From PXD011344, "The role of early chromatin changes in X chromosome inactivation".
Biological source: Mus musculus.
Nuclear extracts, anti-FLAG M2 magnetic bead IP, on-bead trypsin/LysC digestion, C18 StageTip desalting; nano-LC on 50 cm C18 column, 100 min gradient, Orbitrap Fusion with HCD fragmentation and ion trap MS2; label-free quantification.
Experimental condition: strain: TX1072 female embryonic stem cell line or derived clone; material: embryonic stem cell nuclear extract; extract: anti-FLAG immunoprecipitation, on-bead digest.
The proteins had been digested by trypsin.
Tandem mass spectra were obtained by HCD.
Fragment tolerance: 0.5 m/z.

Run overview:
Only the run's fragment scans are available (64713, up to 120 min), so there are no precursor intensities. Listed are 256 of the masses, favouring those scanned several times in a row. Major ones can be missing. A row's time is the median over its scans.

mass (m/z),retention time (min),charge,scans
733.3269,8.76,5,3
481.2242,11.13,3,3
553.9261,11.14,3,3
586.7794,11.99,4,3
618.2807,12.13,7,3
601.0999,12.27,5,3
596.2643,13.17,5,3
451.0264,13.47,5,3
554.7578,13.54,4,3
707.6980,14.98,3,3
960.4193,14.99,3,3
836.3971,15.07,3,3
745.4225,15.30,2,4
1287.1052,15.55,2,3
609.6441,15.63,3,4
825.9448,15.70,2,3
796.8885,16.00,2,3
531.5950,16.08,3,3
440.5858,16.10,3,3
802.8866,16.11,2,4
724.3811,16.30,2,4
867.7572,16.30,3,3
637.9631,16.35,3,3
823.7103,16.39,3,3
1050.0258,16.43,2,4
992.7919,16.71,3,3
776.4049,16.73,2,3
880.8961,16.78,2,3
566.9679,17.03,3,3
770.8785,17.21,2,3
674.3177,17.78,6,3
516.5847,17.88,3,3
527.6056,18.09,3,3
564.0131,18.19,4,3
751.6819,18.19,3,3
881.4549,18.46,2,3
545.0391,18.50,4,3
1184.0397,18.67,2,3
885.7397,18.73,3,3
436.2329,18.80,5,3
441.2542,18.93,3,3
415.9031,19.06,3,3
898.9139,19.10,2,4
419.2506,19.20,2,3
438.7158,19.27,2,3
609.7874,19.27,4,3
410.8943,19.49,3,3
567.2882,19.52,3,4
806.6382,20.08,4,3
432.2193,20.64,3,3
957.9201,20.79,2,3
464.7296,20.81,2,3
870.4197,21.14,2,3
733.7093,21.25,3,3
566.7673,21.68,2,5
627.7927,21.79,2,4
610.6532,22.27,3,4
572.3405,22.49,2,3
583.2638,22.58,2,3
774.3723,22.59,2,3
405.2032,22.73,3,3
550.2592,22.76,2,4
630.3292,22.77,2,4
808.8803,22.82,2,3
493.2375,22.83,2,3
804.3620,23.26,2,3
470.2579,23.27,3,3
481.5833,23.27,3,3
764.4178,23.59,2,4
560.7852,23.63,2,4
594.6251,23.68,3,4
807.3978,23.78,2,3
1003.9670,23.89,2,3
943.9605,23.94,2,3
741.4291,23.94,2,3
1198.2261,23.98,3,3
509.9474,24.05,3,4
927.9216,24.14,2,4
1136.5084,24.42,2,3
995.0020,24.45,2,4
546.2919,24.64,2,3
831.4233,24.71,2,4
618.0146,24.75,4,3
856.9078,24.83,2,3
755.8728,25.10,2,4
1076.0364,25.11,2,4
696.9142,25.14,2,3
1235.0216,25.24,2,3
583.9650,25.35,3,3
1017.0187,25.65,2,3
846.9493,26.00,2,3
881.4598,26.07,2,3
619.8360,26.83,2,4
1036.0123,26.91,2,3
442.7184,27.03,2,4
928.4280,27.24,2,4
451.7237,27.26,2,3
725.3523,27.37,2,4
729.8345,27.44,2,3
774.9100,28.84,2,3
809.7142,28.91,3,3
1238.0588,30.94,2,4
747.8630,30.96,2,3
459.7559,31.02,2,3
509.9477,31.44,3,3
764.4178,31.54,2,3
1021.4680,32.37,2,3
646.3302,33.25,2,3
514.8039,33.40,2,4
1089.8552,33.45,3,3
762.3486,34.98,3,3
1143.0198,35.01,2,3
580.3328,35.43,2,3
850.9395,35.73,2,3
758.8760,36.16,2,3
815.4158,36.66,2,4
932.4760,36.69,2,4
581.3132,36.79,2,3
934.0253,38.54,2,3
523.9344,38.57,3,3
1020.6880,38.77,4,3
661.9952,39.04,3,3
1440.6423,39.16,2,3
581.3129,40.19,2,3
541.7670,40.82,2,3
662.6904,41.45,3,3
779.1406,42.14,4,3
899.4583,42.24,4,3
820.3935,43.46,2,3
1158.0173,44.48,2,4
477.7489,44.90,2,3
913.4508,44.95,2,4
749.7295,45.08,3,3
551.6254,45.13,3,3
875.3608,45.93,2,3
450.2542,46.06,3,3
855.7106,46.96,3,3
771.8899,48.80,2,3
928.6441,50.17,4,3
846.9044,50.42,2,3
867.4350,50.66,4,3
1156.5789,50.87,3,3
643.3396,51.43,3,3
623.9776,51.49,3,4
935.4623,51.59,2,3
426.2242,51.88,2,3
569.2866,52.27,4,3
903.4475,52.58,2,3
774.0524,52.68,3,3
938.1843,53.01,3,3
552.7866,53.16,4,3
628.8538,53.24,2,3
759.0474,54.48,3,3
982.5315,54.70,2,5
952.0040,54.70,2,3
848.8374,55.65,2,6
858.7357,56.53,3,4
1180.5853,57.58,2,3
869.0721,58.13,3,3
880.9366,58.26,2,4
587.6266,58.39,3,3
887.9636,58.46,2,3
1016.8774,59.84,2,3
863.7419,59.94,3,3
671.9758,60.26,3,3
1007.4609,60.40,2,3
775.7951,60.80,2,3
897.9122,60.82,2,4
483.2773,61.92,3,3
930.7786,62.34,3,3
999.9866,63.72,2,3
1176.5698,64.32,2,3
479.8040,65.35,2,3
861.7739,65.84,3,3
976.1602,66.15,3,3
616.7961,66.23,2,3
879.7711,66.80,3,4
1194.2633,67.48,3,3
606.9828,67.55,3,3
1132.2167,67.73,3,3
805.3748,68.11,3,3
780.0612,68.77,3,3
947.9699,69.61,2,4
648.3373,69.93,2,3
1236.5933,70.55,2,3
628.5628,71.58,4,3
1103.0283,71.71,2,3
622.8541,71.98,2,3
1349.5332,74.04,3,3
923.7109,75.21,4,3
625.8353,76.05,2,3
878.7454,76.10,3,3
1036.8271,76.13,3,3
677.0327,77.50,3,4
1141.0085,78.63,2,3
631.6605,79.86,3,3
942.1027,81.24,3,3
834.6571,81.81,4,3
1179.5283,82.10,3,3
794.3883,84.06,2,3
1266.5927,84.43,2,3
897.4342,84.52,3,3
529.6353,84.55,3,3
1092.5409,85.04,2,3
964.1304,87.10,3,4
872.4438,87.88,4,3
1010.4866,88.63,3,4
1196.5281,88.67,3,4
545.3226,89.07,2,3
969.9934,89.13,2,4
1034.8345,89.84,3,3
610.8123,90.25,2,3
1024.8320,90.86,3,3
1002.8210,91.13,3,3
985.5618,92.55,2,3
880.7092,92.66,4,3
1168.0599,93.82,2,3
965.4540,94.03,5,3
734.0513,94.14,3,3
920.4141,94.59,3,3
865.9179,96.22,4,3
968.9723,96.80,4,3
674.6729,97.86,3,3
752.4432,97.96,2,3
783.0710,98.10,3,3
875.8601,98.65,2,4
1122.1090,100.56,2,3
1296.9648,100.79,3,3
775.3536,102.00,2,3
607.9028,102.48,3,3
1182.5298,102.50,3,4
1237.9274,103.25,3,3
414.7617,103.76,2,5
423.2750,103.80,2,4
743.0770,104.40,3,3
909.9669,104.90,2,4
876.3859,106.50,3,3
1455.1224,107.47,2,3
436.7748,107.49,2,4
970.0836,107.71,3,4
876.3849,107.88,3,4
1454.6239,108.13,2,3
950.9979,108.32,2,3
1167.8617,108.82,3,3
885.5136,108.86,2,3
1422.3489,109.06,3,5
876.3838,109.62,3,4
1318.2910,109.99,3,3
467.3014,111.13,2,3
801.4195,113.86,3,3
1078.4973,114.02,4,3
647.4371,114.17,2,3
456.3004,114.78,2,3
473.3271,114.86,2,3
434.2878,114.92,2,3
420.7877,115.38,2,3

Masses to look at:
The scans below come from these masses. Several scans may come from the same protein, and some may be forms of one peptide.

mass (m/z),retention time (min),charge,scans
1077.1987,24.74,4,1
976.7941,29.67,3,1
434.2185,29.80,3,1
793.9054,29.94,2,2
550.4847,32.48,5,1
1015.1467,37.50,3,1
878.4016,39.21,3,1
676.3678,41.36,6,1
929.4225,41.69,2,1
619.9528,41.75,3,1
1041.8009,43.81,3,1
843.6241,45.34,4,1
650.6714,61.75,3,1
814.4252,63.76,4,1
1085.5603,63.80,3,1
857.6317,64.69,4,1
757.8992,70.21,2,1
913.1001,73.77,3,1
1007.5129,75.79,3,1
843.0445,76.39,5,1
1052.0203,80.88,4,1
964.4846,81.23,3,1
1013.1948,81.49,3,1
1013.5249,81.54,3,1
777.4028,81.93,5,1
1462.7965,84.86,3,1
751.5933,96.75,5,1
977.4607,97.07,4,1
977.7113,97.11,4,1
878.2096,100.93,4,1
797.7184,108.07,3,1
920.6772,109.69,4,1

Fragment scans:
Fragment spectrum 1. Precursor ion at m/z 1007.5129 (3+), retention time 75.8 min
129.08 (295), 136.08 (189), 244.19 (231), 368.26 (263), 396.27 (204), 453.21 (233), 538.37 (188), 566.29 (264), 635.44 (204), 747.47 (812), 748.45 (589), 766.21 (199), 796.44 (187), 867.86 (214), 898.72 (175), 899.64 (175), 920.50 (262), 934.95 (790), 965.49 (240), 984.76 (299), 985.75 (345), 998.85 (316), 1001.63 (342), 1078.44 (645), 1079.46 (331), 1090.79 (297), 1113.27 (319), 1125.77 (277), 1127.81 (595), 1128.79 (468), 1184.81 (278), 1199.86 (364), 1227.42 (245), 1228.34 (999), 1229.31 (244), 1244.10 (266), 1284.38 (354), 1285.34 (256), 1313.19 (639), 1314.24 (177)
Top hit: AGGPLGLSIVGGSDHSSHPFGVQ[Deamidated]DPGVFISK, 0.70; alternatively anything else, 0.30
Ions assigned: 747.47 -> y7; 1090.79 -> y10 +VQ[Deamidated]D; 920.50 -> y17(2+); 1078.44 -> y21(2+); 1127.81 -> y22(2+) +V; 1184.81 -> y23(2+) +I; 1228.34 -> y24(2+) +S; 1284.38 -> y25(2+) +L; 1313.19 -> y26(2+) +G; 129.08 -> b2 +AG; 396.27 -> b5 +GPL; 453.21 -> b6 +G; 566.29 -> b7 +L; 635.44 -> b8-H2O; 368.26 -> a5; 1001.63 -> precursor-H2O(3+)

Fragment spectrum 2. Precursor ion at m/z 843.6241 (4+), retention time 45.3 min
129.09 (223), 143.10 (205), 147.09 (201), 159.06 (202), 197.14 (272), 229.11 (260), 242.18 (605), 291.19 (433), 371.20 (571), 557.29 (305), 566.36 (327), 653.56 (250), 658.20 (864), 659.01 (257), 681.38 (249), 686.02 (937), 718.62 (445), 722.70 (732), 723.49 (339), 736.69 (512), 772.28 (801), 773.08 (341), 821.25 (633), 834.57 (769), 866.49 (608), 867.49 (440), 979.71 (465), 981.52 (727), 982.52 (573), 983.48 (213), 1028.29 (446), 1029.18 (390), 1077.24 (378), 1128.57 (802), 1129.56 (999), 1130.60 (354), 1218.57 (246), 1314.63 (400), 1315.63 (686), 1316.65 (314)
Top hit: LDDPSCPRPECYRSCGSSTPDEFPTDIPGTK with an M+1 precursor, 0.60; alternatively anything else, 0.40
Ions assigned: 147.09 -> y1 +K; 229.11 -> b2 +LD; 981.52 -> b9; 1028.29 -> b19(2+); 129.09 -> y1-H2O; 982.52 -> b9 M+1

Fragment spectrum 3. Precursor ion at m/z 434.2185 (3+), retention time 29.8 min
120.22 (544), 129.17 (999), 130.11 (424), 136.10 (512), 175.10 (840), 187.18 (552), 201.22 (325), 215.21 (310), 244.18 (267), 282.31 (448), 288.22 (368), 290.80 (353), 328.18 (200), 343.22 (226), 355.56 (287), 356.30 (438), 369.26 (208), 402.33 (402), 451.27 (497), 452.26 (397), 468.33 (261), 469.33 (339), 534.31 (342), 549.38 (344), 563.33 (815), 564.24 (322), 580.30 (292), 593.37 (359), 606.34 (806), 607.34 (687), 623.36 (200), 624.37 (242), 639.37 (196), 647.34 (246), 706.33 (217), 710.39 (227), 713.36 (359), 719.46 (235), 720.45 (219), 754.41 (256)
Top hit: DATLSSYSLSTR, 0.90
Ions assigned: 175.10 -> y1 +R; 563.33 -> y5; 282.31 -> y5(2+); 593.37 -> y11(2+); 187.18 -> b2 +DA; 288.22 -> b3 or b6(2+); 136.10 -> immonium Y; 564.24 -> y5 M+1

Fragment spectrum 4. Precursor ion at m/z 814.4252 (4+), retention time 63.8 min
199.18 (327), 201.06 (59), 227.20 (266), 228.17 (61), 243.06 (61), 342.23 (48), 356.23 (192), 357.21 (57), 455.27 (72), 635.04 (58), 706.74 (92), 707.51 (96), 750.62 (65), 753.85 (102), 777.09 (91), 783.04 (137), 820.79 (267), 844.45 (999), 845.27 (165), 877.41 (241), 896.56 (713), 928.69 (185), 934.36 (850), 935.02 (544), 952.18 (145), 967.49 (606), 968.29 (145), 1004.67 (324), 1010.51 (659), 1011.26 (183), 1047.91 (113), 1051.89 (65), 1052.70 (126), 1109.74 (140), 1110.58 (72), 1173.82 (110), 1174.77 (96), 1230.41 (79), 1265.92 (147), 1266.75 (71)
Top hit: LLEVNGVALQDAEHHEAVEALRGAGAAVQMR, 0.90
Ions assigned: 750.62 -> y15(2+); 952.18 -> y18(2+) +HHE; 635.04 -> y18(3+); 1051.89 -> y20(2+) +AE; 1109.74 -> y21(2+) +D; 1173.82 -> y22(2+) +Q; 783.04 -> y22(3+); 1230.41 -> y23(2+) +L; 820.79 -> y23(3+); 1265.92 -> y24(2+) +A; 844.45 -> y24(3+); 877.41 -> y25(3+) +V; 896.56 -> y26(3+) +G; 934.36 -> y27(3+) +N; 967.49 -> y28(3+) +V; 1010.51 -> y29(3+) +E; 1047.91 -> y30(3+) +L; 227.20 -> b2 +LL; 356.23 -> b3 +E; 455.27 -> b4 +V; 707.51 -> b7-H2O; 199.18 -> a2; 357.21 -> b3 M+1

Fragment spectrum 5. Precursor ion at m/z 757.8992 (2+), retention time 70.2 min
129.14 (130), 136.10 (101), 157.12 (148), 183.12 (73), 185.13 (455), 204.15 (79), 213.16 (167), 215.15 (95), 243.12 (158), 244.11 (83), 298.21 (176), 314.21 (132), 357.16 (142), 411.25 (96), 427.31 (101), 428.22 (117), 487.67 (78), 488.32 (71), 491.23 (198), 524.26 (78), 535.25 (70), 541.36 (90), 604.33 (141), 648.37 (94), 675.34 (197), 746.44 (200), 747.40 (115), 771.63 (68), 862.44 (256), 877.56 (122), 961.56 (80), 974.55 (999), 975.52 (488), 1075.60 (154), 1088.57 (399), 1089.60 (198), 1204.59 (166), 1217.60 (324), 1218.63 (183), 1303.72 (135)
Top hit: LAIENPMAALSAEGK, 0.99
Ions assigned: 204.15 -> y2 +GK; 491.23 -> y5 +SAE; 604.33 -> y6 +L; 675.34 -> y7 +A; 746.44 -> y8 +A; 877.56 -> y9 +M; 974.55 -> y10 +P; 487.67 -> y10(2+); 1088.57 -> y11 +N; 1217.60 -> y12 +E; 185.13 -> b2 +LA; 298.21 -> b3 +I; 427.31 -> b4 +E; 541.36 -> b5 +N; 129.14 -> y1-H2O; 524.26 -> b5-NH3; 157.12 -> a2; 747.40 -> y8 M+1; 975.52 -> y10 M+1; 1089.60 -> y11 M+1; 1218.63 -> y12 M+1

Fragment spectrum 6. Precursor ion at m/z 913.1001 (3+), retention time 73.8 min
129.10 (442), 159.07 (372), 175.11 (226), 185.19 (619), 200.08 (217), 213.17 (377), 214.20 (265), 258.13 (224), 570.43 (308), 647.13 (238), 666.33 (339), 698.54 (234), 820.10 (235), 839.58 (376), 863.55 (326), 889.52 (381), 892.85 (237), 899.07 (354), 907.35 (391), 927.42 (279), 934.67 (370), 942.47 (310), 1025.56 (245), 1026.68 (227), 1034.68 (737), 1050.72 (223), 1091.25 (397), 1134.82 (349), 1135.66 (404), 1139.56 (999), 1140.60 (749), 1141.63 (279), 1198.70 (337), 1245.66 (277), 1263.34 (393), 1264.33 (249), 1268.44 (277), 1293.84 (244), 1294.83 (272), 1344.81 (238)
Top hit: VLEQSLAEAAEEAQEPSCWGPHLSR, 0.99
Ions assigned: 175.11 -> y1 +R; 666.33 -> y6; 1139.56 -> y10; 570.43 -> y10(2+); 1268.44 -> y11 +E; 698.54 -> y12(2+) +Q; 863.55 -> y15(2+) +EEA; 899.07 -> y16(2+) +A; 934.67 -> y17(2+) +A; 1034.68 -> y19(2+) +AE; 1091.25 -> y20(2+) +L; 1134.82 -> y21(2+) +S; 1198.70 -> y22(2+) +Q; 1263.34 -> y23(2+) +E; 213.17 -> b2 +VL; 839.58 -> b16-H2O(2+); 185.19 -> a2; 1025.56 -> y19-H2O(2+) or y9-NH3; 907.35 -> precursor-H2O(3+); 159.07 -> immonium W; 1140.60 -> y10 M+1

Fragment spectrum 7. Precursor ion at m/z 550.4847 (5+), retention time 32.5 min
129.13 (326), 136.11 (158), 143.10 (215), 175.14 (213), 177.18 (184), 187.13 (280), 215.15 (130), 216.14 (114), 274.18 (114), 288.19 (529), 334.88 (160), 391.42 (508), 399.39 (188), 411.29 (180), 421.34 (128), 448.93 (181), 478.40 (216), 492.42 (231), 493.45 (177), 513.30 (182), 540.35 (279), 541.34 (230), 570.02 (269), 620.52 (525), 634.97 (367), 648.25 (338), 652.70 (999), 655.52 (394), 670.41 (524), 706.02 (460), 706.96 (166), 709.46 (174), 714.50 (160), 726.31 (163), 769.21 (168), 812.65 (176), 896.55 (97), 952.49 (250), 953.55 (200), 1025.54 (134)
Top hit: AAATEHSQRELDTVTLEDIKEHVR, 0.99
Ions assigned: 175.14 -> y1 +R; 274.18 -> y2 +V; 411.29 -> y3 +H; 540.35 -> y4 +E; 391.42 -> y6(2+) +IK; 896.55 -> y7 +D; 448.93 -> y7(2+); 1025.54 -> y8 +E; 570.02 -> y9(2+) +L; 620.52 -> y10(2+) +T; 143.10 -> b2 +AA; 952.49 -> b9; 655.52 -> b12(2+) +ELD; 706.02 -> b13(2+) +T; 334.88 -> b7(2+) or y5(2+); 513.30 -> y8(2+) or y13-H2O(3+); 769.21 -> y19(3+) or y13-H2O(2+)

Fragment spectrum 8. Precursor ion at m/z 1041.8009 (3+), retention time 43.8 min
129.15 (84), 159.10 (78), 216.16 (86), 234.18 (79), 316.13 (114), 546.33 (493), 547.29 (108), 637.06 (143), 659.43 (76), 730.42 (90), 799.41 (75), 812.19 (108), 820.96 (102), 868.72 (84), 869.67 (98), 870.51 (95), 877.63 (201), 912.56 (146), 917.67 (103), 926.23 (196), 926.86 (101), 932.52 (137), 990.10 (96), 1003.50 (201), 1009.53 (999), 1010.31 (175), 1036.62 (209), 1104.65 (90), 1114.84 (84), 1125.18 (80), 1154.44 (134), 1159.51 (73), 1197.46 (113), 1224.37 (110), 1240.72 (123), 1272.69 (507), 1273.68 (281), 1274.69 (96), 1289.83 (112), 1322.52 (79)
Top hit: SQNREDS[Phospho]FDYSKSNLPATAGSEIPGGSTK, 0.80; alternatively anything else, 0.20
Ions assigned: 546.33 -> y6; 659.43 -> y7 +I; 932.52 -> y10 +GSE; 1003.50 -> y11 +A; 1104.65 -> y12 +T; 1272.69 -> y14 +PA; 637.06 -> y14(2+); 1197.46 -> y23(2+); 216.16 -> b2 +SQ; 730.42 -> b6; 1159.51 -> b9 +S[Phospho]FD; 1322.52 -> b10 +Y; 1125.18 -> b20(2+); 1289.83 -> b23(2+) +SEI; 129.15 -> y1-H2O; 159.10 -> y3-H2O(2+); 799.41 -> b7-H3PO4; 820.96 -> b14-H3PO4(2+); 877.63 -> b15-H3PO4(2+); 917.67 -> b15-H2O(2+); 1240.72 -> b23-H3PO4(2+); 926.86 -> b15(2+) or b27-H3PO4(3+); 1009.53 -> precursor-H3PO4(3+); 547.29 -> y6 M+1; 1273.68 -> y14 M+1

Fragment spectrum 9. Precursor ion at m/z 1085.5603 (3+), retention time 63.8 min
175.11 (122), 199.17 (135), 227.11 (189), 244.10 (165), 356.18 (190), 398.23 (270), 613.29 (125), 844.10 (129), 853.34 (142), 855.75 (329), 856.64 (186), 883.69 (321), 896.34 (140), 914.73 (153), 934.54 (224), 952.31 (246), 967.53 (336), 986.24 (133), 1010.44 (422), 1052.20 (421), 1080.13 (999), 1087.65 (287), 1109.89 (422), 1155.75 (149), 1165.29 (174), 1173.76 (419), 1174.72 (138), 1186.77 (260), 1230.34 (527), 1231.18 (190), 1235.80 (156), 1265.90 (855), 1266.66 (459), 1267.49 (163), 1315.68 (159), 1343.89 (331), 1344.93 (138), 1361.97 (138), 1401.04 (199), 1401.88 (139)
Same neutral mass as scan 4, in a different charge state and at about the same time. Recurring here: that scan's y22(2+), y23(2+), y24(2+), y24(3+), y26(3+), y27(3+), y28(3+) and y29(3+).
Top hit: LLEVNGVALQDAEHHEAVEALRGAGAAVQMR, 0.90
Ions assigned: 175.11 -> y1 +R; 883.69 -> y17(2+); 952.31 -> y18(2+) +H; 1052.20 -> y20(2+) +AE; 1109.89 -> y21(2+) +D; 1173.76 -> y22(2+) +Q; 1230.34 -> y23(2+) +L; 1265.90 -> y24(2+) +A; 844.10 -> y24(3+); 1343.89 -> y26(2+) +GV; 896.34 -> y26(3+); 1401.04 -> y27(2+) +N; 934.54 -> y27(3+); 967.53 -> y28(3+) +V; 1010.44 -> y29(3+) +E; 227.11 -> b2 +LL; 356.18 -> b3 +E; 1361.97 -> b27(2+); 199.17 -> a2

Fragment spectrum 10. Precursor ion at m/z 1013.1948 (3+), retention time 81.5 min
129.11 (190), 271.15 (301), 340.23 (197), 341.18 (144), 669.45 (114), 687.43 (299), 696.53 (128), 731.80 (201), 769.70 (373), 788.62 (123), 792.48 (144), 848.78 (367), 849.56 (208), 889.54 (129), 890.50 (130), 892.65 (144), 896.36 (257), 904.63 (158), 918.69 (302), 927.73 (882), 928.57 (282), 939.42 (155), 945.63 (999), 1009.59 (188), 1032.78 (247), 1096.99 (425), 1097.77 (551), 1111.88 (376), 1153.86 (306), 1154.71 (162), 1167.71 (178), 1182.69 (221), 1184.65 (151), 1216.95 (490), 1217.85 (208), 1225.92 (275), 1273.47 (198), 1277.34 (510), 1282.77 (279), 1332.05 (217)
Top hit: GDSVSKLPKGPSENGELSAPLELGSLVNGVS, 0.90
Ions assigned: 1184.65 -> y12; 687.43 -> b7; 1282.77 -> b13; 848.78 -> b17(2+); 927.73 -> b19(2+) +SA; 1032.78 -> b21(2+) +PL; 1096.99 -> b22(2+) +E; 731.80 -> b22(3+); 769.70 -> b23(3+) +L; 788.62 -> b24(3+) +G; 1225.92 -> b25(2+) +S; 1332.05 -> b27(2+) +LV; 945.63 -> b29(3+) +NG; 669.45 -> b7-H2O; 918.69 -> b19-H2O(2+); 1216.95 -> b25-H2O(2+); 1273.47 -> b26-H2O(2+); 1153.86 -> b23(2+) or b12

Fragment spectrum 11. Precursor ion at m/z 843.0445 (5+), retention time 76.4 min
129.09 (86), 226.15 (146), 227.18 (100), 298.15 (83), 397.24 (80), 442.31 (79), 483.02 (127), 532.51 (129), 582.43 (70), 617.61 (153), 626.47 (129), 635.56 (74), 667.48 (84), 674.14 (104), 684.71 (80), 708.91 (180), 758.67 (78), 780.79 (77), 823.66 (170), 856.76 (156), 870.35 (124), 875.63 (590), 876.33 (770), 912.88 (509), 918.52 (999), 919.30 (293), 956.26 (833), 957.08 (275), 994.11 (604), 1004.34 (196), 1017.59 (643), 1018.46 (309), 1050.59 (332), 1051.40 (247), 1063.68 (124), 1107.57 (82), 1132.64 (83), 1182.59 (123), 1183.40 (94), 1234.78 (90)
Top hit: ISKLPQPEAVVALLQGVQTDREGPTAGWHNGPHTPWAPR, 0.99
Ions assigned: 626.47 -> y5; 1132.64 -> y10; 635.56 -> y11(2+) +H; 708.91 -> y19(3+); 780.79 -> y21(3+) +TD; 1234.78 -> y22(2+) +Q; 856.76 -> y23(3+) +V; 918.52 -> y25(3+) +QG; 956.26 -> y26(3+) +L; 1017.59 -> y28(3+) +AL; 1050.59 -> y29(3+) +V; 1182.59 -> y33(3+); 442.31 -> b4; 667.48 -> b6 +PQ; 483.02 -> b9(2+) +PEA; 1063.68 -> b10 +V; 532.51 -> b10(2+); 617.61 -> b12(2+) +VA; 674.14 -> b13(2+) +L; 875.63 -> y24(3+) or b8-H2O

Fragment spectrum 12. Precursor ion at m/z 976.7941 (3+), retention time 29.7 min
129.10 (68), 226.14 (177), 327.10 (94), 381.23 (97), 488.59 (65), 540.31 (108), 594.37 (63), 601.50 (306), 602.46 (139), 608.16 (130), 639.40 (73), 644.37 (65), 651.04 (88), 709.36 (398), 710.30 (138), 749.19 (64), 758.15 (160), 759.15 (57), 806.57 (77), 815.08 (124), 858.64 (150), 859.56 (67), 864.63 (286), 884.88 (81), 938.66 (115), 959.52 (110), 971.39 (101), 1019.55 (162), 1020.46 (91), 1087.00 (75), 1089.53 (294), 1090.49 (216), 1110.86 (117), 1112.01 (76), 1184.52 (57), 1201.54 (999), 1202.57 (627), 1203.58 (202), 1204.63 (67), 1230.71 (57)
Top hit: ATVHGQDPPGEPTQVNVPQPCNSSNQAR, 0.90
Ions assigned: 1201.54 -> y11; 601.50 -> y11(2+); 651.04 -> y12(2+) +V; 1110.86 -> y21(2+); 594.37 -> b6; 709.36 -> b7 +D; 1089.53 -> b11; 758.15 -> b15(2+); 815.08 -> b16(2+) +N; 864.63 -> b17(2+) +V; 959.52 -> y9-NH3; 1184.52 -> y11-NH3; 381.23 -> a4; 710.30 -> b7 M+1; 1090.49 -> b11 M+1; 1202.57 -> y11 M+1

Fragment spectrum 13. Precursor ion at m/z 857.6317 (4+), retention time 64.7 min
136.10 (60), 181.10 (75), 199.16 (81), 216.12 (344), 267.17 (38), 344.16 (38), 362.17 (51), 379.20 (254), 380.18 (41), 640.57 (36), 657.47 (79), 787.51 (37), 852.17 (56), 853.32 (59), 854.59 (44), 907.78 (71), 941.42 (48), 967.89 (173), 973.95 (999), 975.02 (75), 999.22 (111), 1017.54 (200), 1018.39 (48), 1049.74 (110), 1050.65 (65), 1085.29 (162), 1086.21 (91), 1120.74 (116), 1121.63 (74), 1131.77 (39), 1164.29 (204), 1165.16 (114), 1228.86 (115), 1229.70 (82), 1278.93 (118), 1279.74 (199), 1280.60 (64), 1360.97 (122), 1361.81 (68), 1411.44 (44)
Top hit: SQYMPTYTESAATYMEHERDCYIPTVQGR, 0.99
Ions assigned: 657.47 -> y6; 787.51 -> y13(2+); 852.17 -> y14(2+) +E; 999.22 -> y16(2+) +YM; 1049.74 -> y17(2+) +T; 1120.74 -> y19(2+) +AA; 1164.29 -> y20(2+) +S; 1228.86 -> y21(2+) +E; 1278.93 -> y22(2+) +T; 1360.97 -> y23(2+) +Y; 907.78 -> y23(3+); 1411.44 -> y24(2+) +T; 941.42 -> y24(3+); 216.12 -> b2 +SQ; 379.20 -> b3 +Y; 199.16 -> b2-NH3; 362.17 -> b3-NH3; 967.89 -> y25-H2O(3+) or y25-NH3(3+); 1017.54 -> y26(3+) or b26-H2O(3+); 1085.29 -> y18(2+) or b28(3+); 136.10 -> immonium Y; 380.18 -> b3 M+1

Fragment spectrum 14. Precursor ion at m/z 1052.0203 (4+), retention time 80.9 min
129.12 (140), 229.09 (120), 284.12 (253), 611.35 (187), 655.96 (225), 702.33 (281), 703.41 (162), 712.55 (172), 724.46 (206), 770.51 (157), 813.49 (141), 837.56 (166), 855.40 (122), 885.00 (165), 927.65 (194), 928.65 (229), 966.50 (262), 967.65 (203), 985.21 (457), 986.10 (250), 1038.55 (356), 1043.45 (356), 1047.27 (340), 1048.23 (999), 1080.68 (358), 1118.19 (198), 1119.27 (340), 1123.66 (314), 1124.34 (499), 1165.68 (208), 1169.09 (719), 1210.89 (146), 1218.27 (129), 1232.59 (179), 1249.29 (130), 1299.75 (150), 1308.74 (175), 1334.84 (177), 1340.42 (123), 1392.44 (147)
Top hit: TSDNFHPVFQHLDSTQNPENKPTEEFAQEIITLIHK, 0.90
Ions assigned: 284.12 -> y2 +HK; 611.35 -> y5 +TLI; 724.46 -> y6 +I; 837.56 -> y7 +I; 966.50 -> y8 +E; 1165.68 -> y10 +AQ; 885.00 -> y15(2+); 1119.27 -> y19(2+); 702.33 -> b6; 655.96 -> b11(2+); 712.55 -> b12(2+) +L; 813.49 -> b14(2+) +DS; 985.21 -> b17(2+) +TQN; 1080.68 -> b28(3+); 1123.66 -> b29(3+) +E; 1232.59 -> b32(3+) +IIT; 129.12 -> y1-H2O; 703.41 -> b6 M+1; 967.65 -> y8 M+1

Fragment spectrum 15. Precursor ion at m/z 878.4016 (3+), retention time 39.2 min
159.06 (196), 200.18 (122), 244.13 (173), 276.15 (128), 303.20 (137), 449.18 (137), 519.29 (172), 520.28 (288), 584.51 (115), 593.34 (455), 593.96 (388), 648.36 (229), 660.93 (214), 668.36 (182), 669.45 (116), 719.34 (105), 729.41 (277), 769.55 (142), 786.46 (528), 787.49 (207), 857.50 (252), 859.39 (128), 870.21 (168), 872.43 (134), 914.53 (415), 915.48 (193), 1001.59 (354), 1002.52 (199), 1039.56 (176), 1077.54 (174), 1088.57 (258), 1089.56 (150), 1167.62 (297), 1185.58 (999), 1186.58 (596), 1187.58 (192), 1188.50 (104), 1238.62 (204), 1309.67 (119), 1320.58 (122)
Top hit: WNEKGEDFAQDQPSSGAGPLSEGAR, 0.99
Ions assigned: 303.20 -> y3 +GAR; 519.29 -> y5 +SE; 729.41 -> y7 +PL; 786.46 -> y8 +G; 857.50 -> y9 +A; 914.53 -> y10 +G; 1001.59 -> y11 +S; 1088.57 -> y12 +S; 1185.58 -> y13 +P; 593.34 -> y13(2+); 859.39 -> b7; 1077.54 -> b9 +FA; 1320.58 -> b11 +QD; 660.93 -> b11(2+); 584.51 -> y13-H2O(2+); 648.36 -> y14-H2O(2+); 872.43 -> precursor-H2O(3+); 159.06 -> immonium W; 787.49 -> y8 M+1; 915.48 -> y10 M+1; 1002.52 -> y11 M+1; 1089.56 -> y12 M+1; 1186.58 -> y13 M+1

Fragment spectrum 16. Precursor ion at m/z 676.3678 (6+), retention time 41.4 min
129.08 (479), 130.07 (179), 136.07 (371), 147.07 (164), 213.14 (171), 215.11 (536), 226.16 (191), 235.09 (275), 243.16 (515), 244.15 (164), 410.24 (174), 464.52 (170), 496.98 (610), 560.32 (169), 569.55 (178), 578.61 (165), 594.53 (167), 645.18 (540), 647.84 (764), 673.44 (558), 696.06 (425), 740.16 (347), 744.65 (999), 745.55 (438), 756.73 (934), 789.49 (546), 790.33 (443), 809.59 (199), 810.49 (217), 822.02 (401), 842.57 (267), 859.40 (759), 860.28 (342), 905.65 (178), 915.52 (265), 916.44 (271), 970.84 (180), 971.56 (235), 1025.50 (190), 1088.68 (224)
Top hit: IEIAQKHPDIYAVPIKAPKPDAGLPPHMSSRPPEPQK, 0.90
Ions assigned: 147.07 -> y1 +K; 1025.50 -> y9; 696.06 -> y12(2+) +PHM; 744.65 -> y13(2+) +P; 970.84 -> y18(2+); 789.49 -> y22(3+); 859.40 -> y24(3+) +PI; 243.16 -> b2 +IE; 740.16 -> b13(2+); 129.08 -> y1-H2O; 215.11 -> a2; 673.44 -> precursor-H2O(6+); 136.07 -> immonium Y

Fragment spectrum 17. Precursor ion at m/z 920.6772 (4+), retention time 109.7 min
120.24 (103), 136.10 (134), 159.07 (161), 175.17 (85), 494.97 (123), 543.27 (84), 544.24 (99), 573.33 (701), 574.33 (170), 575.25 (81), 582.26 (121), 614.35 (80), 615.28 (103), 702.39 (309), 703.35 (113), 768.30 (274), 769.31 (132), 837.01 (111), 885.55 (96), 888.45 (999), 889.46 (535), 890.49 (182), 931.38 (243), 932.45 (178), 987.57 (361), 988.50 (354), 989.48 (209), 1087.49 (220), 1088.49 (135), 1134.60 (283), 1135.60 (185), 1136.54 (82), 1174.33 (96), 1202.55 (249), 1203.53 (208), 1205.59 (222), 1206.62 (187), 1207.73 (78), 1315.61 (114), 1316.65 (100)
Top hit: HAQGGMWYGVDINNENIADNFQAFVWEPAMVR, 0.99
Ions assigned: 175.17 -> y1 +R; 573.33 -> y5; 702.39 -> y6 +E; 888.45 -> y7 +W; 987.57 -> y8 +V; 1134.60 -> y9 +F; 1205.59 -> y10 +A; 582.26 -> b6; 768.30 -> b7 +W; 931.38 -> b8 +Y; 494.97 -> b9(2+) +G; 1087.49 -> b10 +V; 544.24 -> b10(2+); 1202.55 -> b11 +D; 1315.61 -> b12 +I; 837.01 -> b15(2+) +NNE; 1174.33 -> b21(2+) or y20-H2O(2+); 120.24 -> immonium F; 136.10 -> immonium Y; 159.07 -> immonium W; 574.33 -> y5 M+1; 703.35 -> y6 M+1; 769.31 -> b7 M+1; 889.46 -> y7 M+1; 932.45 -> b8 M+1; 1088.49 -> b10 M+1; 1135.60 -> y9 M+1; 1203.53 -> b11 M+1; 1206.62 -> y10 M+1

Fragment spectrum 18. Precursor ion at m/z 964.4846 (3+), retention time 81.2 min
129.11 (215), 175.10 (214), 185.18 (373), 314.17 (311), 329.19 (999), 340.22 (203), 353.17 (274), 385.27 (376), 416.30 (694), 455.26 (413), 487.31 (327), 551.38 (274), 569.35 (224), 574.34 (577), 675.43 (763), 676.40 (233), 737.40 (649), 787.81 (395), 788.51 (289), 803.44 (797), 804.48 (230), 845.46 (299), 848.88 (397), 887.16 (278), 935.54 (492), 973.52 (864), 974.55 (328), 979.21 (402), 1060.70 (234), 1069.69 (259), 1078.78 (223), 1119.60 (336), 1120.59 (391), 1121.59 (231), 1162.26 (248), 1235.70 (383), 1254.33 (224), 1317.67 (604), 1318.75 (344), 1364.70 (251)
Top hit: LAEAPSPAPTPSPTPLEDFGLQTSASPGR, 0.99
Ions assigned: 175.10 -> y1 +R; 329.19 -> y3 +PG; 416.30 -> y4 +S; 487.31 -> y5 +A; 574.34 -> y6 +S; 675.43 -> y7 +T; 803.44 -> y8 +Q; 973.52 -> y10 +GL; 1120.59 -> y11 +F; 1235.70 -> y12 +D; 1364.70 -> y13 +E; 787.81 -> y15(2+) +PL; 887.16 -> y17(2+) +PT; 979.21 -> y19(2+) +PS; 1162.26 -> y23(2+); 1254.33 -> y25(2+) +PS; 185.18 -> b2 +LA; 314.17 -> b3 +E; 385.27 -> b4 +A; 569.35 -> b6 +PS; 737.40 -> b8 +PA; 935.54 -> b10 +PT; 1119.60 -> b12 +PS; 1317.67 -> b14 +PT; 551.38 -> b6-H2O; 676.40 -> y7 M+1; 804.48 -> y8 M+1; 974.55 -> y10 M+1; 1121.59 -> y11 M+1; 1318.75 -> b14 M+1

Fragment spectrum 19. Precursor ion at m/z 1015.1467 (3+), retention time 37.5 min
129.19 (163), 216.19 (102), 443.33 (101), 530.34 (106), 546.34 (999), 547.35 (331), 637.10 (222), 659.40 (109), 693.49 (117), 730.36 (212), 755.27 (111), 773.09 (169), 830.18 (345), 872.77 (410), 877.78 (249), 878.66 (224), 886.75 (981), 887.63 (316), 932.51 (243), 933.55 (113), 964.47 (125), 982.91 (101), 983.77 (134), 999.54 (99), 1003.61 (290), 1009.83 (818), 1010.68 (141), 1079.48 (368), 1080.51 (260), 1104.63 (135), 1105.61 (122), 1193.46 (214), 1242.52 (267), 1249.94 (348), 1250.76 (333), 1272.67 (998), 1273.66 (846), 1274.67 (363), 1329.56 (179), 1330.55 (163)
Top hit: SQNREDSFDYSKSNLPATAGSEIPGGSTK, 0.99
Ions assigned: 546.34 -> y6; 659.40 -> y7 +I; 932.51 -> y10 +GSE; 1003.61 -> y11 +A; 1104.63 -> y12 +T; 1272.67 -> y14 +PA; 637.10 -> y14(2+); 693.49 -> y15(2+) +L; 982.91 -> y20(2+); 216.19 -> b2 +SQ; 730.36 -> b6; 964.47 -> b8 +SF; 1079.48 -> b9 +D; 1242.52 -> b10 +Y; 1329.56 -> b11 +S; 773.09 -> b13(2+) +KS; 830.18 -> b14(2+) +N; 886.75 -> b15(2+) +L; 1193.46 -> b22(2+); 1249.94 -> b23(2+) +I; 129.19 -> y1-H2O; 877.78 -> b15-H2O(2+) or b15-NH3(2+); 547.35 -> y6 M+1; 933.55 -> y10 M+1; 1080.51 -> b9 M+1; 1273.66 -> y14 M+1; 1330.55 -> b11 M+1

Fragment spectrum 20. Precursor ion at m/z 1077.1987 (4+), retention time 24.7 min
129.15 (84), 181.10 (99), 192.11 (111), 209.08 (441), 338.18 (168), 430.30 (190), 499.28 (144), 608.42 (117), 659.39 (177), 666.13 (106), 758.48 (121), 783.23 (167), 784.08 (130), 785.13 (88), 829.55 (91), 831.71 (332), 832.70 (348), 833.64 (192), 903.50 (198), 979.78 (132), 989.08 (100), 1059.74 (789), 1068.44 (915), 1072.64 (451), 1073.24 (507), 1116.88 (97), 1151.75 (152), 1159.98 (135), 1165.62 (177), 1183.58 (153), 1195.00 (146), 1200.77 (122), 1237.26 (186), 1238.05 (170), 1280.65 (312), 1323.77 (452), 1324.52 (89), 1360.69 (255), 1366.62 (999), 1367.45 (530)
Top hit: AHEEEEEEEEENRDEEEGEATTEEDDKEEAVASAPSVK with an M+1 precursor, 0.70; alternatively AHEEEEEEEEEN[Deamidated]RDEEEGEATTEEDDKEEAVASAPSVK, 0.15; alternatively anything else, 0.15
Ions assigned for the leading candidate: 430.30 -> y4; 659.39 -> y7 +ASA; 758.48 -> y8 +V; 829.55 -> y9 +A; 608.42 -> y12(2+) +KEE; 666.13 -> y13(2+) +D; 989.08 -> y19(2+); 1237.26 -> y33(3+); 1280.65 -> y34(3+) +E; 209.08 -> b2 +AH; 338.18 -> b3 +E; 1200.77 -> b20(2+); 1116.88 -> b28(3+); 1183.58 -> b30(3+) +EA; 129.15 -> y1-H2O; 181.10 -> a2; 1072.64 -> precursor-H2O(4+)

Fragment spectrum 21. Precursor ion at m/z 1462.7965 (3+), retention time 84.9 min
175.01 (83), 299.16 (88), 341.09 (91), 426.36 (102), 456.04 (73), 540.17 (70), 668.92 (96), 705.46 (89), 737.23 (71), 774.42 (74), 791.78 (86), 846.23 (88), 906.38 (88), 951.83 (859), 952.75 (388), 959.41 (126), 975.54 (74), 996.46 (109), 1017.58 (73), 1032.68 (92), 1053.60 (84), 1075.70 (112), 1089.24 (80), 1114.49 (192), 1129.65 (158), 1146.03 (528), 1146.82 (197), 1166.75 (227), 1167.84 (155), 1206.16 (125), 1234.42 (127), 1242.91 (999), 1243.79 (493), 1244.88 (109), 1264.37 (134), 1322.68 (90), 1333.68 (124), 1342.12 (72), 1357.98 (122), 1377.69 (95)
Top hit: unassigned

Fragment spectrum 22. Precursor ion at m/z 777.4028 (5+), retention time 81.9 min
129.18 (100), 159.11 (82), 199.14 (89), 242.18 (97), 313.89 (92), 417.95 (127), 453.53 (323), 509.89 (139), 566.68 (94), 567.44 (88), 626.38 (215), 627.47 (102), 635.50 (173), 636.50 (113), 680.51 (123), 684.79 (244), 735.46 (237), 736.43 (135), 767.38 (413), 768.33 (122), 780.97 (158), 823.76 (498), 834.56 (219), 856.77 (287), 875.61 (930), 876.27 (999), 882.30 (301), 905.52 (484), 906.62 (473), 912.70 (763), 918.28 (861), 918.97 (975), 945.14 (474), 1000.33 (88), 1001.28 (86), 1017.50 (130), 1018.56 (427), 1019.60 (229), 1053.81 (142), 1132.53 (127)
Against scan 11, this peptide measures about 328.21 Da lighter. Shared peaks include that scan's y5, y10, y11(2+), y21(3+), y23(3+) and y28(3+). Shifted by that mass, divided by the ion's charge: that scan's b10 to 735.46 (b7 here), b12(2+) to 453.53 (b9(2+) here).
Top hit: LPQPEAVVALLQGVQTDREGPTAGWHNGPHTPWAPR, 0.90
Ions assigned: 626.38 -> y5; 313.89 -> y5(2+); 1018.56 -> y9; 1132.53 -> y10 +N; 635.50 -> y11(2+) +H; 780.97 -> y21(3+); 823.76 -> y22(3+) +Q; 856.77 -> y23(3+) +V; 875.61 -> y24(3+) +G; 1017.50 -> y28(3+); 735.46 -> b7; 834.56 -> b8 +V; 417.95 -> b8(2+); 905.52 -> b9 +A; 453.53 -> b9(2+); 509.89 -> y9(2+) or b10(2+); 918.28 -> y25(3+) or b26(3+); 159.11 -> immonium W; 627.47 -> y5 M+1; 736.43 -> b7 M+1; 1019.60 -> y9 M+1

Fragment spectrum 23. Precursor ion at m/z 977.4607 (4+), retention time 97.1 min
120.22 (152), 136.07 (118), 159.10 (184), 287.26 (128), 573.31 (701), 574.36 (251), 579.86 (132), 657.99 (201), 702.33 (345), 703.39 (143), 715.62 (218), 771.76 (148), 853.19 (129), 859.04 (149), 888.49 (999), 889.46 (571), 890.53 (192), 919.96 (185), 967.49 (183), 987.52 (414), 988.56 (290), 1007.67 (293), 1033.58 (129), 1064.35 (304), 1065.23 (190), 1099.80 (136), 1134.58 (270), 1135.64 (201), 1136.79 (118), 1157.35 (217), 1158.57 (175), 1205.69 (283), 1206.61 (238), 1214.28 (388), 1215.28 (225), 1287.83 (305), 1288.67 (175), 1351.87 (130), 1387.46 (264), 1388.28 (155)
Relative to scan 17, the neutral mass is about 227.13 Da heavier. The peaks in common include that scan's y5, y6, y7, y8, y9 and y10. Shifted by that mass, divided by the ion's charge: scan 17's b10(2+) to 657.99 (b12(2+) here).
Top hit: ARHAQGGMWYGVDINNENIADNFQAFVWEPAMVR, 0.99
Ions assigned: 573.31 -> y5; 287.26 -> y5(2+); 702.33 -> y6 +E; 888.49 -> y7 +W; 987.52 -> y8 +V; 1134.58 -> y9 +F; 1205.69 -> y10 +A; 579.86 -> b10(2+); 657.99 -> b12(2+) +GV; 715.62 -> b13(2+) +D; 1007.67 -> b18(2+); 1064.35 -> b19(2+) +I; 1099.80 -> b20(2+) +A; 1157.35 -> b21(2+) +D; 1214.28 -> b22(2+) +N; 1287.83 -> b23(2+) +F; 859.04 -> b23(3+); 1351.87 -> b24(2+) +Q; 1387.46 -> b25(2+) +A; 967.49 -> a9; 771.76 -> b21(3+) or b14(2+); 120.22 -> immonium F; 136.07 -> immonium Y; 159.10 -> immonium W; 574.36 -> y5 M+1; 703.39 -> y6 M+1; 889.46 -> y7 M+1; 988.56 -> y8 M+1; 1135.64 -> y9 M+1; 1206.61 -> y10 M+1

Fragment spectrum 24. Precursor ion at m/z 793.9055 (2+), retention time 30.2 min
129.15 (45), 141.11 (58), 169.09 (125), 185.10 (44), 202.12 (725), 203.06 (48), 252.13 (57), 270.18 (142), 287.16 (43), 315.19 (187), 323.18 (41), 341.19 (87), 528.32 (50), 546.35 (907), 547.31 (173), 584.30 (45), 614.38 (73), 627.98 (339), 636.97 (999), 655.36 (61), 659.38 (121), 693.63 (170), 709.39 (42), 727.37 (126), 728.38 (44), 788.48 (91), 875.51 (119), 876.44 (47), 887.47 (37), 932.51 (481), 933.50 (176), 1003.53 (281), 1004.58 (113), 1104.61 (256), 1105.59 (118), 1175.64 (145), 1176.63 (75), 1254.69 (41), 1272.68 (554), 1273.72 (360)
Relative to scan 19, this peptide measures about 1456.62 Da lighter. Shared peaks include scan 19's y6, y7, y10, y11, y12, y14, y14(2+) and y15(2+).
Top hit: SNLPATAGSEIPGGSTK, 0.99
Ions assigned: 546.35 -> y6; 659.38 -> y7 +I; 788.48 -> y8 +E; 875.51 -> y9 +S; 932.51 -> y10 +G; 1003.53 -> y11 +A; 1104.61 -> y12 +T; 1175.64 -> y13 +A; 1272.68 -> y14 +P; 636.97 -> y14(2+); 693.63 -> y15(2+) +L; 202.12 -> b2 +SN; 315.19 -> b3 +L; 584.30 -> b6 +PAT; 655.36 -> b7 +A; 129.15 -> y1-H2O; 528.32 -> y6-H2O; 1254.69 -> y14-H2O; 627.98 -> y14-H2O(2+); 185.10 -> b2-NH3; 287.16 -> a3; 547.31 -> y6 M+1; 876.44 -> y9 M+1; 933.50 -> y10 M+1; 1004.58 -> y11 M+1; 1105.59 -> y12 M+1; 1176.63 -> y13 M+1; 1273.72 -> y14 M+1

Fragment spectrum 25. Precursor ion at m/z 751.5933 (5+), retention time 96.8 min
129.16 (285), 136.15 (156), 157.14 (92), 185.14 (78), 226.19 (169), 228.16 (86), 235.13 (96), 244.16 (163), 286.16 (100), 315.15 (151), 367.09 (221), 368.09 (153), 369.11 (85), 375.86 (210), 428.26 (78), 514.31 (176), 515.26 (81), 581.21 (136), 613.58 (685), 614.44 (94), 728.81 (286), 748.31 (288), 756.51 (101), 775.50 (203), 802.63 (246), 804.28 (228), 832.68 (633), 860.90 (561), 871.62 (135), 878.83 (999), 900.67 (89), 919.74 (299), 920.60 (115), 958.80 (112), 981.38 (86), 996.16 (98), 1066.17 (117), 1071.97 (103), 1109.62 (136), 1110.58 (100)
Top hit: DKAILDIERPDLMIYEPHFTYSLLEHVELPR with an M+1 precursor, 0.90
Ions assigned: 514.31 -> y4; 375.86 -> y6(2+) +HV; 802.63 -> y13(2+); 919.74 -> y15(2+) +PH; 900.67 -> y22(3+); 1109.62 -> y27(3+); 244.16 -> b2 +DK; 315.15 -> b3 +A; 428.26 -> b4 +I; 958.80 -> b16(2+); 157.14 -> y1-H2O; 226.19 -> b2-H2O; 613.58 -> y5 or y15(3+); 136.15 -> immonium Y; 515.26 -> y4 M+1

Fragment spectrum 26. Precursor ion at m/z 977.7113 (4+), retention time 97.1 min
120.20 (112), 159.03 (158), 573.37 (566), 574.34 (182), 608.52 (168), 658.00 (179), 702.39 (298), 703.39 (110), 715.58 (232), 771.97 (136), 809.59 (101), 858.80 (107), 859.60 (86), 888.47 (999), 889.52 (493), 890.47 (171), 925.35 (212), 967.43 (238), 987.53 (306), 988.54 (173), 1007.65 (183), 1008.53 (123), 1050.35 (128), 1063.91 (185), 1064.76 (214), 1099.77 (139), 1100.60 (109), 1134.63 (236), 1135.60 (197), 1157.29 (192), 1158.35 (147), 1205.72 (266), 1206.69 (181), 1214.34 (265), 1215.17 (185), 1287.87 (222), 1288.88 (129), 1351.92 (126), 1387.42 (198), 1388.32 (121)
Top hit: ARHAQGGMWYGVDINNENIADNFQAFVWEPAMVR with an M+1 precursor, 0.70; alternatively ARHAQGGMWYGVDINNENIADN[Deamidated]FQAFVWEPAMVR, 0.05; alternatively anything else, 0.25
Ions assigned for the leading candidate: 573.37 -> y5; 702.39 -> y6 +E; 888.47 -> y7 +W; 987.53 -> y8 +V; 1134.63 -> y9 +F; 1205.72 -> y10 +A; 608.52 -> b11(2+); 658.00 -> b12(2+) +V; 715.58 -> b13(2+) +D; 1007.65 -> b18(2+); 1099.77 -> b20(2+) +IA; 1157.29 -> b21(2+) +D; 1214.34 -> b22(2+) +N; 1287.87 -> b23(2+) +F; 858.80 -> b23(3+); 1351.92 -> b24(2+) +Q; 1387.42 -> b25(2+) +A; 925.35 -> b25(3+); 771.97 -> b14(2+) or b21(3+); 120.20 -> immonium F; 159.03 -> immonium W; 574.34 -> y5 M+1; 703.39 -> y6 M+1; 889.52 -> y7 M+1; 988.54 -> y8 M+1; 1135.60 -> y9 M+1; 1206.69 -> y10 M+1

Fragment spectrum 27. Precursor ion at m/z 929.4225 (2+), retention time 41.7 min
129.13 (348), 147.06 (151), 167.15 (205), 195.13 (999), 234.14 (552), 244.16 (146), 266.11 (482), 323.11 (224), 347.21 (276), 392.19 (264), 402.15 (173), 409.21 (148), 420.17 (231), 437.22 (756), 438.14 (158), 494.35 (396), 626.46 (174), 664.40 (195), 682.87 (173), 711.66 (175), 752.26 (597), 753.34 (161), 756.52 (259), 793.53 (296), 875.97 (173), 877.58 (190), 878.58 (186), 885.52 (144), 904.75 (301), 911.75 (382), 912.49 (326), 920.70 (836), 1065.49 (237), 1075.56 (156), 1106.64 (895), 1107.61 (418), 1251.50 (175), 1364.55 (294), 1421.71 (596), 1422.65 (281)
Top hit: GHAGNPCDPTDEGIFISK, 0.99
Ions assigned: 147.06 -> y1 +K; 234.14 -> y2 +S; 347.21 -> y3 +I; 494.35 -> y4 +F; 664.40 -> y6 +GI; 793.53 -> y7 +E; 1106.64 -> y10 +PTD; 1421.71 -> y13 +PCD; 711.66 -> y13(2+); 195.13 -> b2 +GH; 266.11 -> b3 +A; 323.11 -> b4 +G; 437.22 -> b5 +N; 752.26 -> b8 +PCD; 1065.49 -> b11 +PTD; 1251.50 -> b13 +EG; 626.46 -> b13(2+); 1364.55 -> b14 +I; 682.87 -> b14(2+); 756.52 -> b15(2+) +F; 129.13 -> y1-H2O; 420.17 -> b5-NH3; 167.15 -> a2; 409.21 -> a5; 920.70 -> precursor-H2O(2+); 438.14 -> b5 M+1; 753.34 -> b8 M+1; 1107.61 -> y10 M+1; 1422.65 -> y13 M+1

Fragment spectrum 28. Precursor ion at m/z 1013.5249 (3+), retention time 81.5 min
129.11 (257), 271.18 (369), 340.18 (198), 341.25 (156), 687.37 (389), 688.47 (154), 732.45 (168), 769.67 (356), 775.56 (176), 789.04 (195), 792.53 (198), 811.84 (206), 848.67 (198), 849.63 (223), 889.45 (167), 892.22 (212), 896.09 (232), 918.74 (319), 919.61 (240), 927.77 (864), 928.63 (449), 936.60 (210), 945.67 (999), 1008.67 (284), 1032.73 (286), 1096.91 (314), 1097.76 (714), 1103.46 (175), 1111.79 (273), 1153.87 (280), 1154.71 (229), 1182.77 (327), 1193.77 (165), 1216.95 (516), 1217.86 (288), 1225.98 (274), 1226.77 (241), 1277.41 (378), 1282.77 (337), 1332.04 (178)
Top hit: GDSVSKLPKGPSEN[Deamidated]GELSAPLELGSLVNGVS, 0.40; alternatively anything else, 0.60
Ions assigned: 732.45 -> y8; 687.37 -> b7; 1153.87 -> b12; 792.53 -> b16(2+); 1097.76 -> b22(2+); 1182.77 -> b24(2+) +LG; 789.04 -> b24(3+); 1225.98 -> b25(2+) +S; 945.67 -> b29(3+); 1282.77 -> b13 or b26(2+); 1332.04 -> y27-H2O(2+) or b27(2+); 688.47 -> b7 M+1; 1154.71 -> b12 M+1

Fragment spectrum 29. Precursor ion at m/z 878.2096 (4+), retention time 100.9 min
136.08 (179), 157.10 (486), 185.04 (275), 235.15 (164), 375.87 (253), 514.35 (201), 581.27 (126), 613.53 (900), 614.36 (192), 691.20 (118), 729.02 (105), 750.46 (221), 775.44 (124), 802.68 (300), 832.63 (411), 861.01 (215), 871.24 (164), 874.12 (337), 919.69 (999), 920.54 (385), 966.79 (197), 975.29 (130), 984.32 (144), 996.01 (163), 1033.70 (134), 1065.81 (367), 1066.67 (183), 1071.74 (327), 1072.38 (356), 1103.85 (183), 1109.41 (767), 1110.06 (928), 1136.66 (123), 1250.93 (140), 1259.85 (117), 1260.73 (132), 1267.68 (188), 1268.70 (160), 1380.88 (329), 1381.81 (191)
Top hit: AILDIERPDLMIYEPHFTYSLLEHVELPR, 0.99
Ions assigned: 514.35 -> y4; 613.53 -> y5 +V; 750.46 -> y6 +H; 375.87 -> y6(2+); 729.02 -> y12(2+); 871.24 -> y14(2+) +HF; 581.27 -> y14(3+); 919.69 -> y15(2+) +P; 984.32 -> y16(2+) +E; 1065.81 -> y17(2+) +Y; 1071.74 -> y26(3+); 1109.41 -> y27(3+) +L; 185.04 -> b2 +AI; 1136.66 -> b10; 1267.68 -> b11 +M; 691.20 -> b12(2+) +I; 1259.85 -> b21(2+); 966.79 -> b24(3+) +LEH; 157.10 -> a2 or y1-H2O; 802.68 -> b20(3+) or y13(2+); 1380.88 -> b12 or b23(2+); 874.12 -> precursor-H2O(4+); 136.08 -> immonium Y; 614.36 -> y5 M+1; 1268.70 -> b11 M+1

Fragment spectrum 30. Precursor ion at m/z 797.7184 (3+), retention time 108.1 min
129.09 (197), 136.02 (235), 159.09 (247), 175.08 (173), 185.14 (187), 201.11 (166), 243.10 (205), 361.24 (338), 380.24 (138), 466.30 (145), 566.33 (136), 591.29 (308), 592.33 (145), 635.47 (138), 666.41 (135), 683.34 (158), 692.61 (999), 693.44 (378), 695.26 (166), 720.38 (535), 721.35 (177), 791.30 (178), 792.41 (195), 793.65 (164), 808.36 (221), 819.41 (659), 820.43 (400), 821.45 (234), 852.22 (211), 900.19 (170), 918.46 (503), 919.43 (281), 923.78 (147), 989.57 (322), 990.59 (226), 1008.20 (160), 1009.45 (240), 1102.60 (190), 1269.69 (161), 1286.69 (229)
Top hit: IETDYWPCPPSLAVVETEWR, 0.99
Ions assigned: 175.08 -> y1 +R; 361.24 -> y2 +W; 591.29 -> y4 +TE; 720.38 -> y5 +E; 819.41 -> y6 +V; 918.46 -> y7 +V; 989.57 -> y8 +A; 1102.60 -> y9 +L; 1286.69 -> y11 +PS; 692.61 -> y12(2+) +P; 792.41 -> y14(2+) +PC; 243.10 -> b2 +IE; 808.36 -> b6; 1269.69 -> y11-NH3; 683.34 -> y12-H2O(2+); 136.02 -> immonium Y; 159.09 -> immonium W; 592.33 -> y4 M+1; 721.35 -> y5 M+1; 820.43 -> y6 M+1; 919.43 -> y7 M+1; 990.59 -> y8 M+1

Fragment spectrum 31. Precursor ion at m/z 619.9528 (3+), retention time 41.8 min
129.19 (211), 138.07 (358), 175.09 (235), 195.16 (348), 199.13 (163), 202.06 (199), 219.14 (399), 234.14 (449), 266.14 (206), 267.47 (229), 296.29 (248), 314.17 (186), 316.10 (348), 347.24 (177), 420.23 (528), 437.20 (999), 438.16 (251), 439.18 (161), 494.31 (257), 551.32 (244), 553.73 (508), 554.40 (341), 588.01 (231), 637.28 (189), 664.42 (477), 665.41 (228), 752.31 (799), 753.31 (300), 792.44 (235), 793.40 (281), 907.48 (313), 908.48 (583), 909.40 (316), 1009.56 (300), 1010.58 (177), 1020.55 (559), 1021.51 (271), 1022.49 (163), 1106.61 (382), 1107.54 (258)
The same neutral mass as scan 27, at another charge and at about the same time. Shared peaks include that scan's b5, b8, y2, y3, y4, y6, y7 and y10.
Top hit: GHAGNPCDPTDEGIFISK, 0.99
Ions assigned: 234.14 -> y2 +SK; 347.24 -> y3 +I; 494.31 -> y4 +F; 664.42 -> y6 +GI; 793.40 -> y7 +E; 908.48 -> y8 +D; 1009.56 -> y9 +T; 1106.61 -> y10 +P; 553.73 -> y10(2+); 195.16 -> b2 +GH; 266.14 -> b3 +A; 437.20 -> b5 +GN; 219.14 -> b5(2+); 637.28 -> b7 +PC; 752.31 -> b8 +D; 129.19 -> y1-H2O; 420.23 -> b5-NH3; 438.16 -> b5 M+1; 665.41 -> y6 M+1; 753.31 -> b8 M+1; 909.40 -> y8 M+1; 1010.58 -> y9 M+1; 1107.54 -> y10 M+1

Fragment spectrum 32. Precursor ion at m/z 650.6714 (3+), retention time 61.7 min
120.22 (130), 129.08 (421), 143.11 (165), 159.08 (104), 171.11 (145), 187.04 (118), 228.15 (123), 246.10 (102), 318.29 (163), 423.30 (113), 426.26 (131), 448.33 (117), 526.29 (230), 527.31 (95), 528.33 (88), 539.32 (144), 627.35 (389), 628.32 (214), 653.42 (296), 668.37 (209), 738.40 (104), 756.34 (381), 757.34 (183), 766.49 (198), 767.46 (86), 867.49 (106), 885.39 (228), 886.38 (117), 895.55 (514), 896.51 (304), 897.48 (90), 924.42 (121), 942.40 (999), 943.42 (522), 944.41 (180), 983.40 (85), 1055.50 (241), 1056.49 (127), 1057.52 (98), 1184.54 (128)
Top hit: KVPGVTAIELGEETCTFR, 0.99
Ions assigned: 423.30 -> y3 +TFR; 526.29 -> y4 +C; 627.35 -> y5 +T; 756.34 -> y6 +E; 885.39 -> y7 +E; 942.40 -> y8 +G; 1055.50 -> y9 +L; 1184.54 -> y10 +E; 228.15 -> b2 +KV; 653.42 -> b7; 766.49 -> b8 +I; 895.55 -> b9 +E; 448.33 -> b9(2+); 924.42 -> y8-H2O; 120.22 -> immonium F; 527.31 -> y4 M+1; 757.34 -> y6 M+1; 767.46 -> b8 M+1; 886.38 -> y7 M+1; 896.51 -> b9 M+1; 943.42 -> y8 M+1; 1056.49 -> y9 M+1

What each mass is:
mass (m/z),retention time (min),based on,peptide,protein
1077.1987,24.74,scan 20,AHEEEEEEEEENRDEEEGEATTEEDDKEEAVASAPSVK with an M+1 precursor (modification uncertain),Scrib
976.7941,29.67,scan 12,ATVHGQDPPGEPTQVNVPQPCNSSNQAR,Recql4
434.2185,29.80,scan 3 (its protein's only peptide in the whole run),DATLSSYSLSTR,Rtel1 (rests on one peptide)
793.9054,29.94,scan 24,SNLPATAGSEIPGGSTK,Tjp2
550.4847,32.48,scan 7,AAATEHSQRELDTVTLEDIKEHVR,Psmd3
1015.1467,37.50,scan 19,SQNREDSFDYSKSNLPATAGSEIPGGSTK,Tjp2
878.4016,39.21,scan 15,WNEKGEDFAQDQPSSGAGPLSEGAR,Recql4
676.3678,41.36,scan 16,IEIAQKHPDIYAVPIKAPKPDAGLPPHMSSRPPEPQK,Tjp2
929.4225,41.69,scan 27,GHAGNPCDPTDEGIFISK,Scrib
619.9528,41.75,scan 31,GHAGNPCDPTDEGIFISK,Scrib
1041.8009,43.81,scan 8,SQNREDS[Phospho]FDYSKSNLPATAGSEIPGGSTK (uncertain),"Tjp2, if the peptide is right"
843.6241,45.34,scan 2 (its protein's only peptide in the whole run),LDDPSCPRPECYRSCGSSTPDEFPTDIPGTK with an M+1 precursor (uncertain),"Eif2s3x, if the peptide is right (rests on one peptide)"
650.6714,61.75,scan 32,KVPGVTAIELGEETCTFR,Fxr2
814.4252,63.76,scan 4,LLEVNGVALQDAEHHEAVEALRGAGAAVQMR,Scrib
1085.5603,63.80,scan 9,LLEVNGVALQDAEHHEAVEALRGAGAAVQMR,Scrib
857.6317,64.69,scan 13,SQYMPTYTESAATYMEHERDCYIPTVQGR,Bclaf3
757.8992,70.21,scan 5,LAIENPMAALSAEGK,Sall4
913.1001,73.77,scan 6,VLEQSLAEAAEEAQEPSCWGPHLSR,Recql4
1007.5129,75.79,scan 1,AGGPLGLSIVGGSDHSSHPFGVQ[Deamidated]DPGVFISK (uncertain),"Scrib, if the peptide is right"
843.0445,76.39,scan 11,ISKLPQPEAVVALLQGVQTDREGPTAGWHNGPHTPWAPR,Scrib
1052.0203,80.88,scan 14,TSDNFHPVFQHLDSTQNPENKPTEEFAQEIITLIHK,Bclaf3
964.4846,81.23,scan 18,LAEAPSPAPTPSPTPLEDFGLQTSASPGR,Scrib
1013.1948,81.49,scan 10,GDSVSKLPKGPSENGELSAPLELGSLVNGVS,Fxr2
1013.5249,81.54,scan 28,GDSVSKLPKGPSEN[Deamidated]GELSAPLELGSLVNGVS (only a guess),"Fxr2, if the peptide is right"
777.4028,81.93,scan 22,LPQPEAVVALLQGVQTDREGPTAGWHNGPHTPWAPR,Scrib
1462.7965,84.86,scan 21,no label,-
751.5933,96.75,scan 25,DKAILDIERPDLMIYEPHFTYSLLEHVELPR with an M+1 precursor,Dmtn
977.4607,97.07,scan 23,ARHAQGGMWYGVDINNENIADNFQAFVWEPAMVR,Cct7
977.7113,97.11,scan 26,ARHAQGGMWYGVDINNENIADNFQAFVWEPAMVR with an M+1 precursor (uncertain),"Cct7, if the peptide is right"
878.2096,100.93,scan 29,AILDIERPDLMIYEPHFTYSLLEHVELPR,Dmtn
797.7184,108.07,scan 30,IETDYWPCPPSLAVVETEWR,Dmtn
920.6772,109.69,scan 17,HAQGGMWYGVDINNENIADNFQAFVWEPAMVR,Cct7

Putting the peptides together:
- Scans 4, 9, 11, 18, 20, 22, 27 and 31: 6 peptides of Protein scribble homolog (Scrib, Q80U72). These scans cover residues 615-691, 766-796, 1107-1124 and 1546-1574 of its 1665 residues. Scan 1 may belong here too.
- Scans 6, 12 and 15: 3 peptides of ATP-dependent DNA helicase Q4 (Recql4, Q75NR7). These scans cover residues 61-85 and 269-321 of its 1216 residues.
- Scans 10 and 32: 2 peptides of FMR1 autosomal homolog 2 (Fxr2, A0A991EKZ2). These scans cover residues 331-348 and 719-749 of its 749 residues. Scan 28 may belong here too.
- Scans 13 and 14: 2 peptides of BCLAF1 and THRAP3 family member 3 (Bclaf3, A2AG58). These scans cover residues 109-137 and 460-495 of its 752 residues.
- Scans 16, 19 and 24: 3 peptides of Tight junction protein 2 (Tjp2, Q9Z0U1). These scans cover residues 982-1010 and 1085-1121 of its 1167 residues. Scan 8 may belong here too.
- Scans 17 and 23: 2 peptides of T-complex protein 1 subunit eta (Cct7, P80313). These scans cover residues 466-499 of its 544 residues. Scan 26 may belong here too.
- Scans 25, 29 and 30: 3 peptides of Dematin (Dmtn, Q9WV69). These scans cover residues 50-80 and 187-206 of its 405 residues.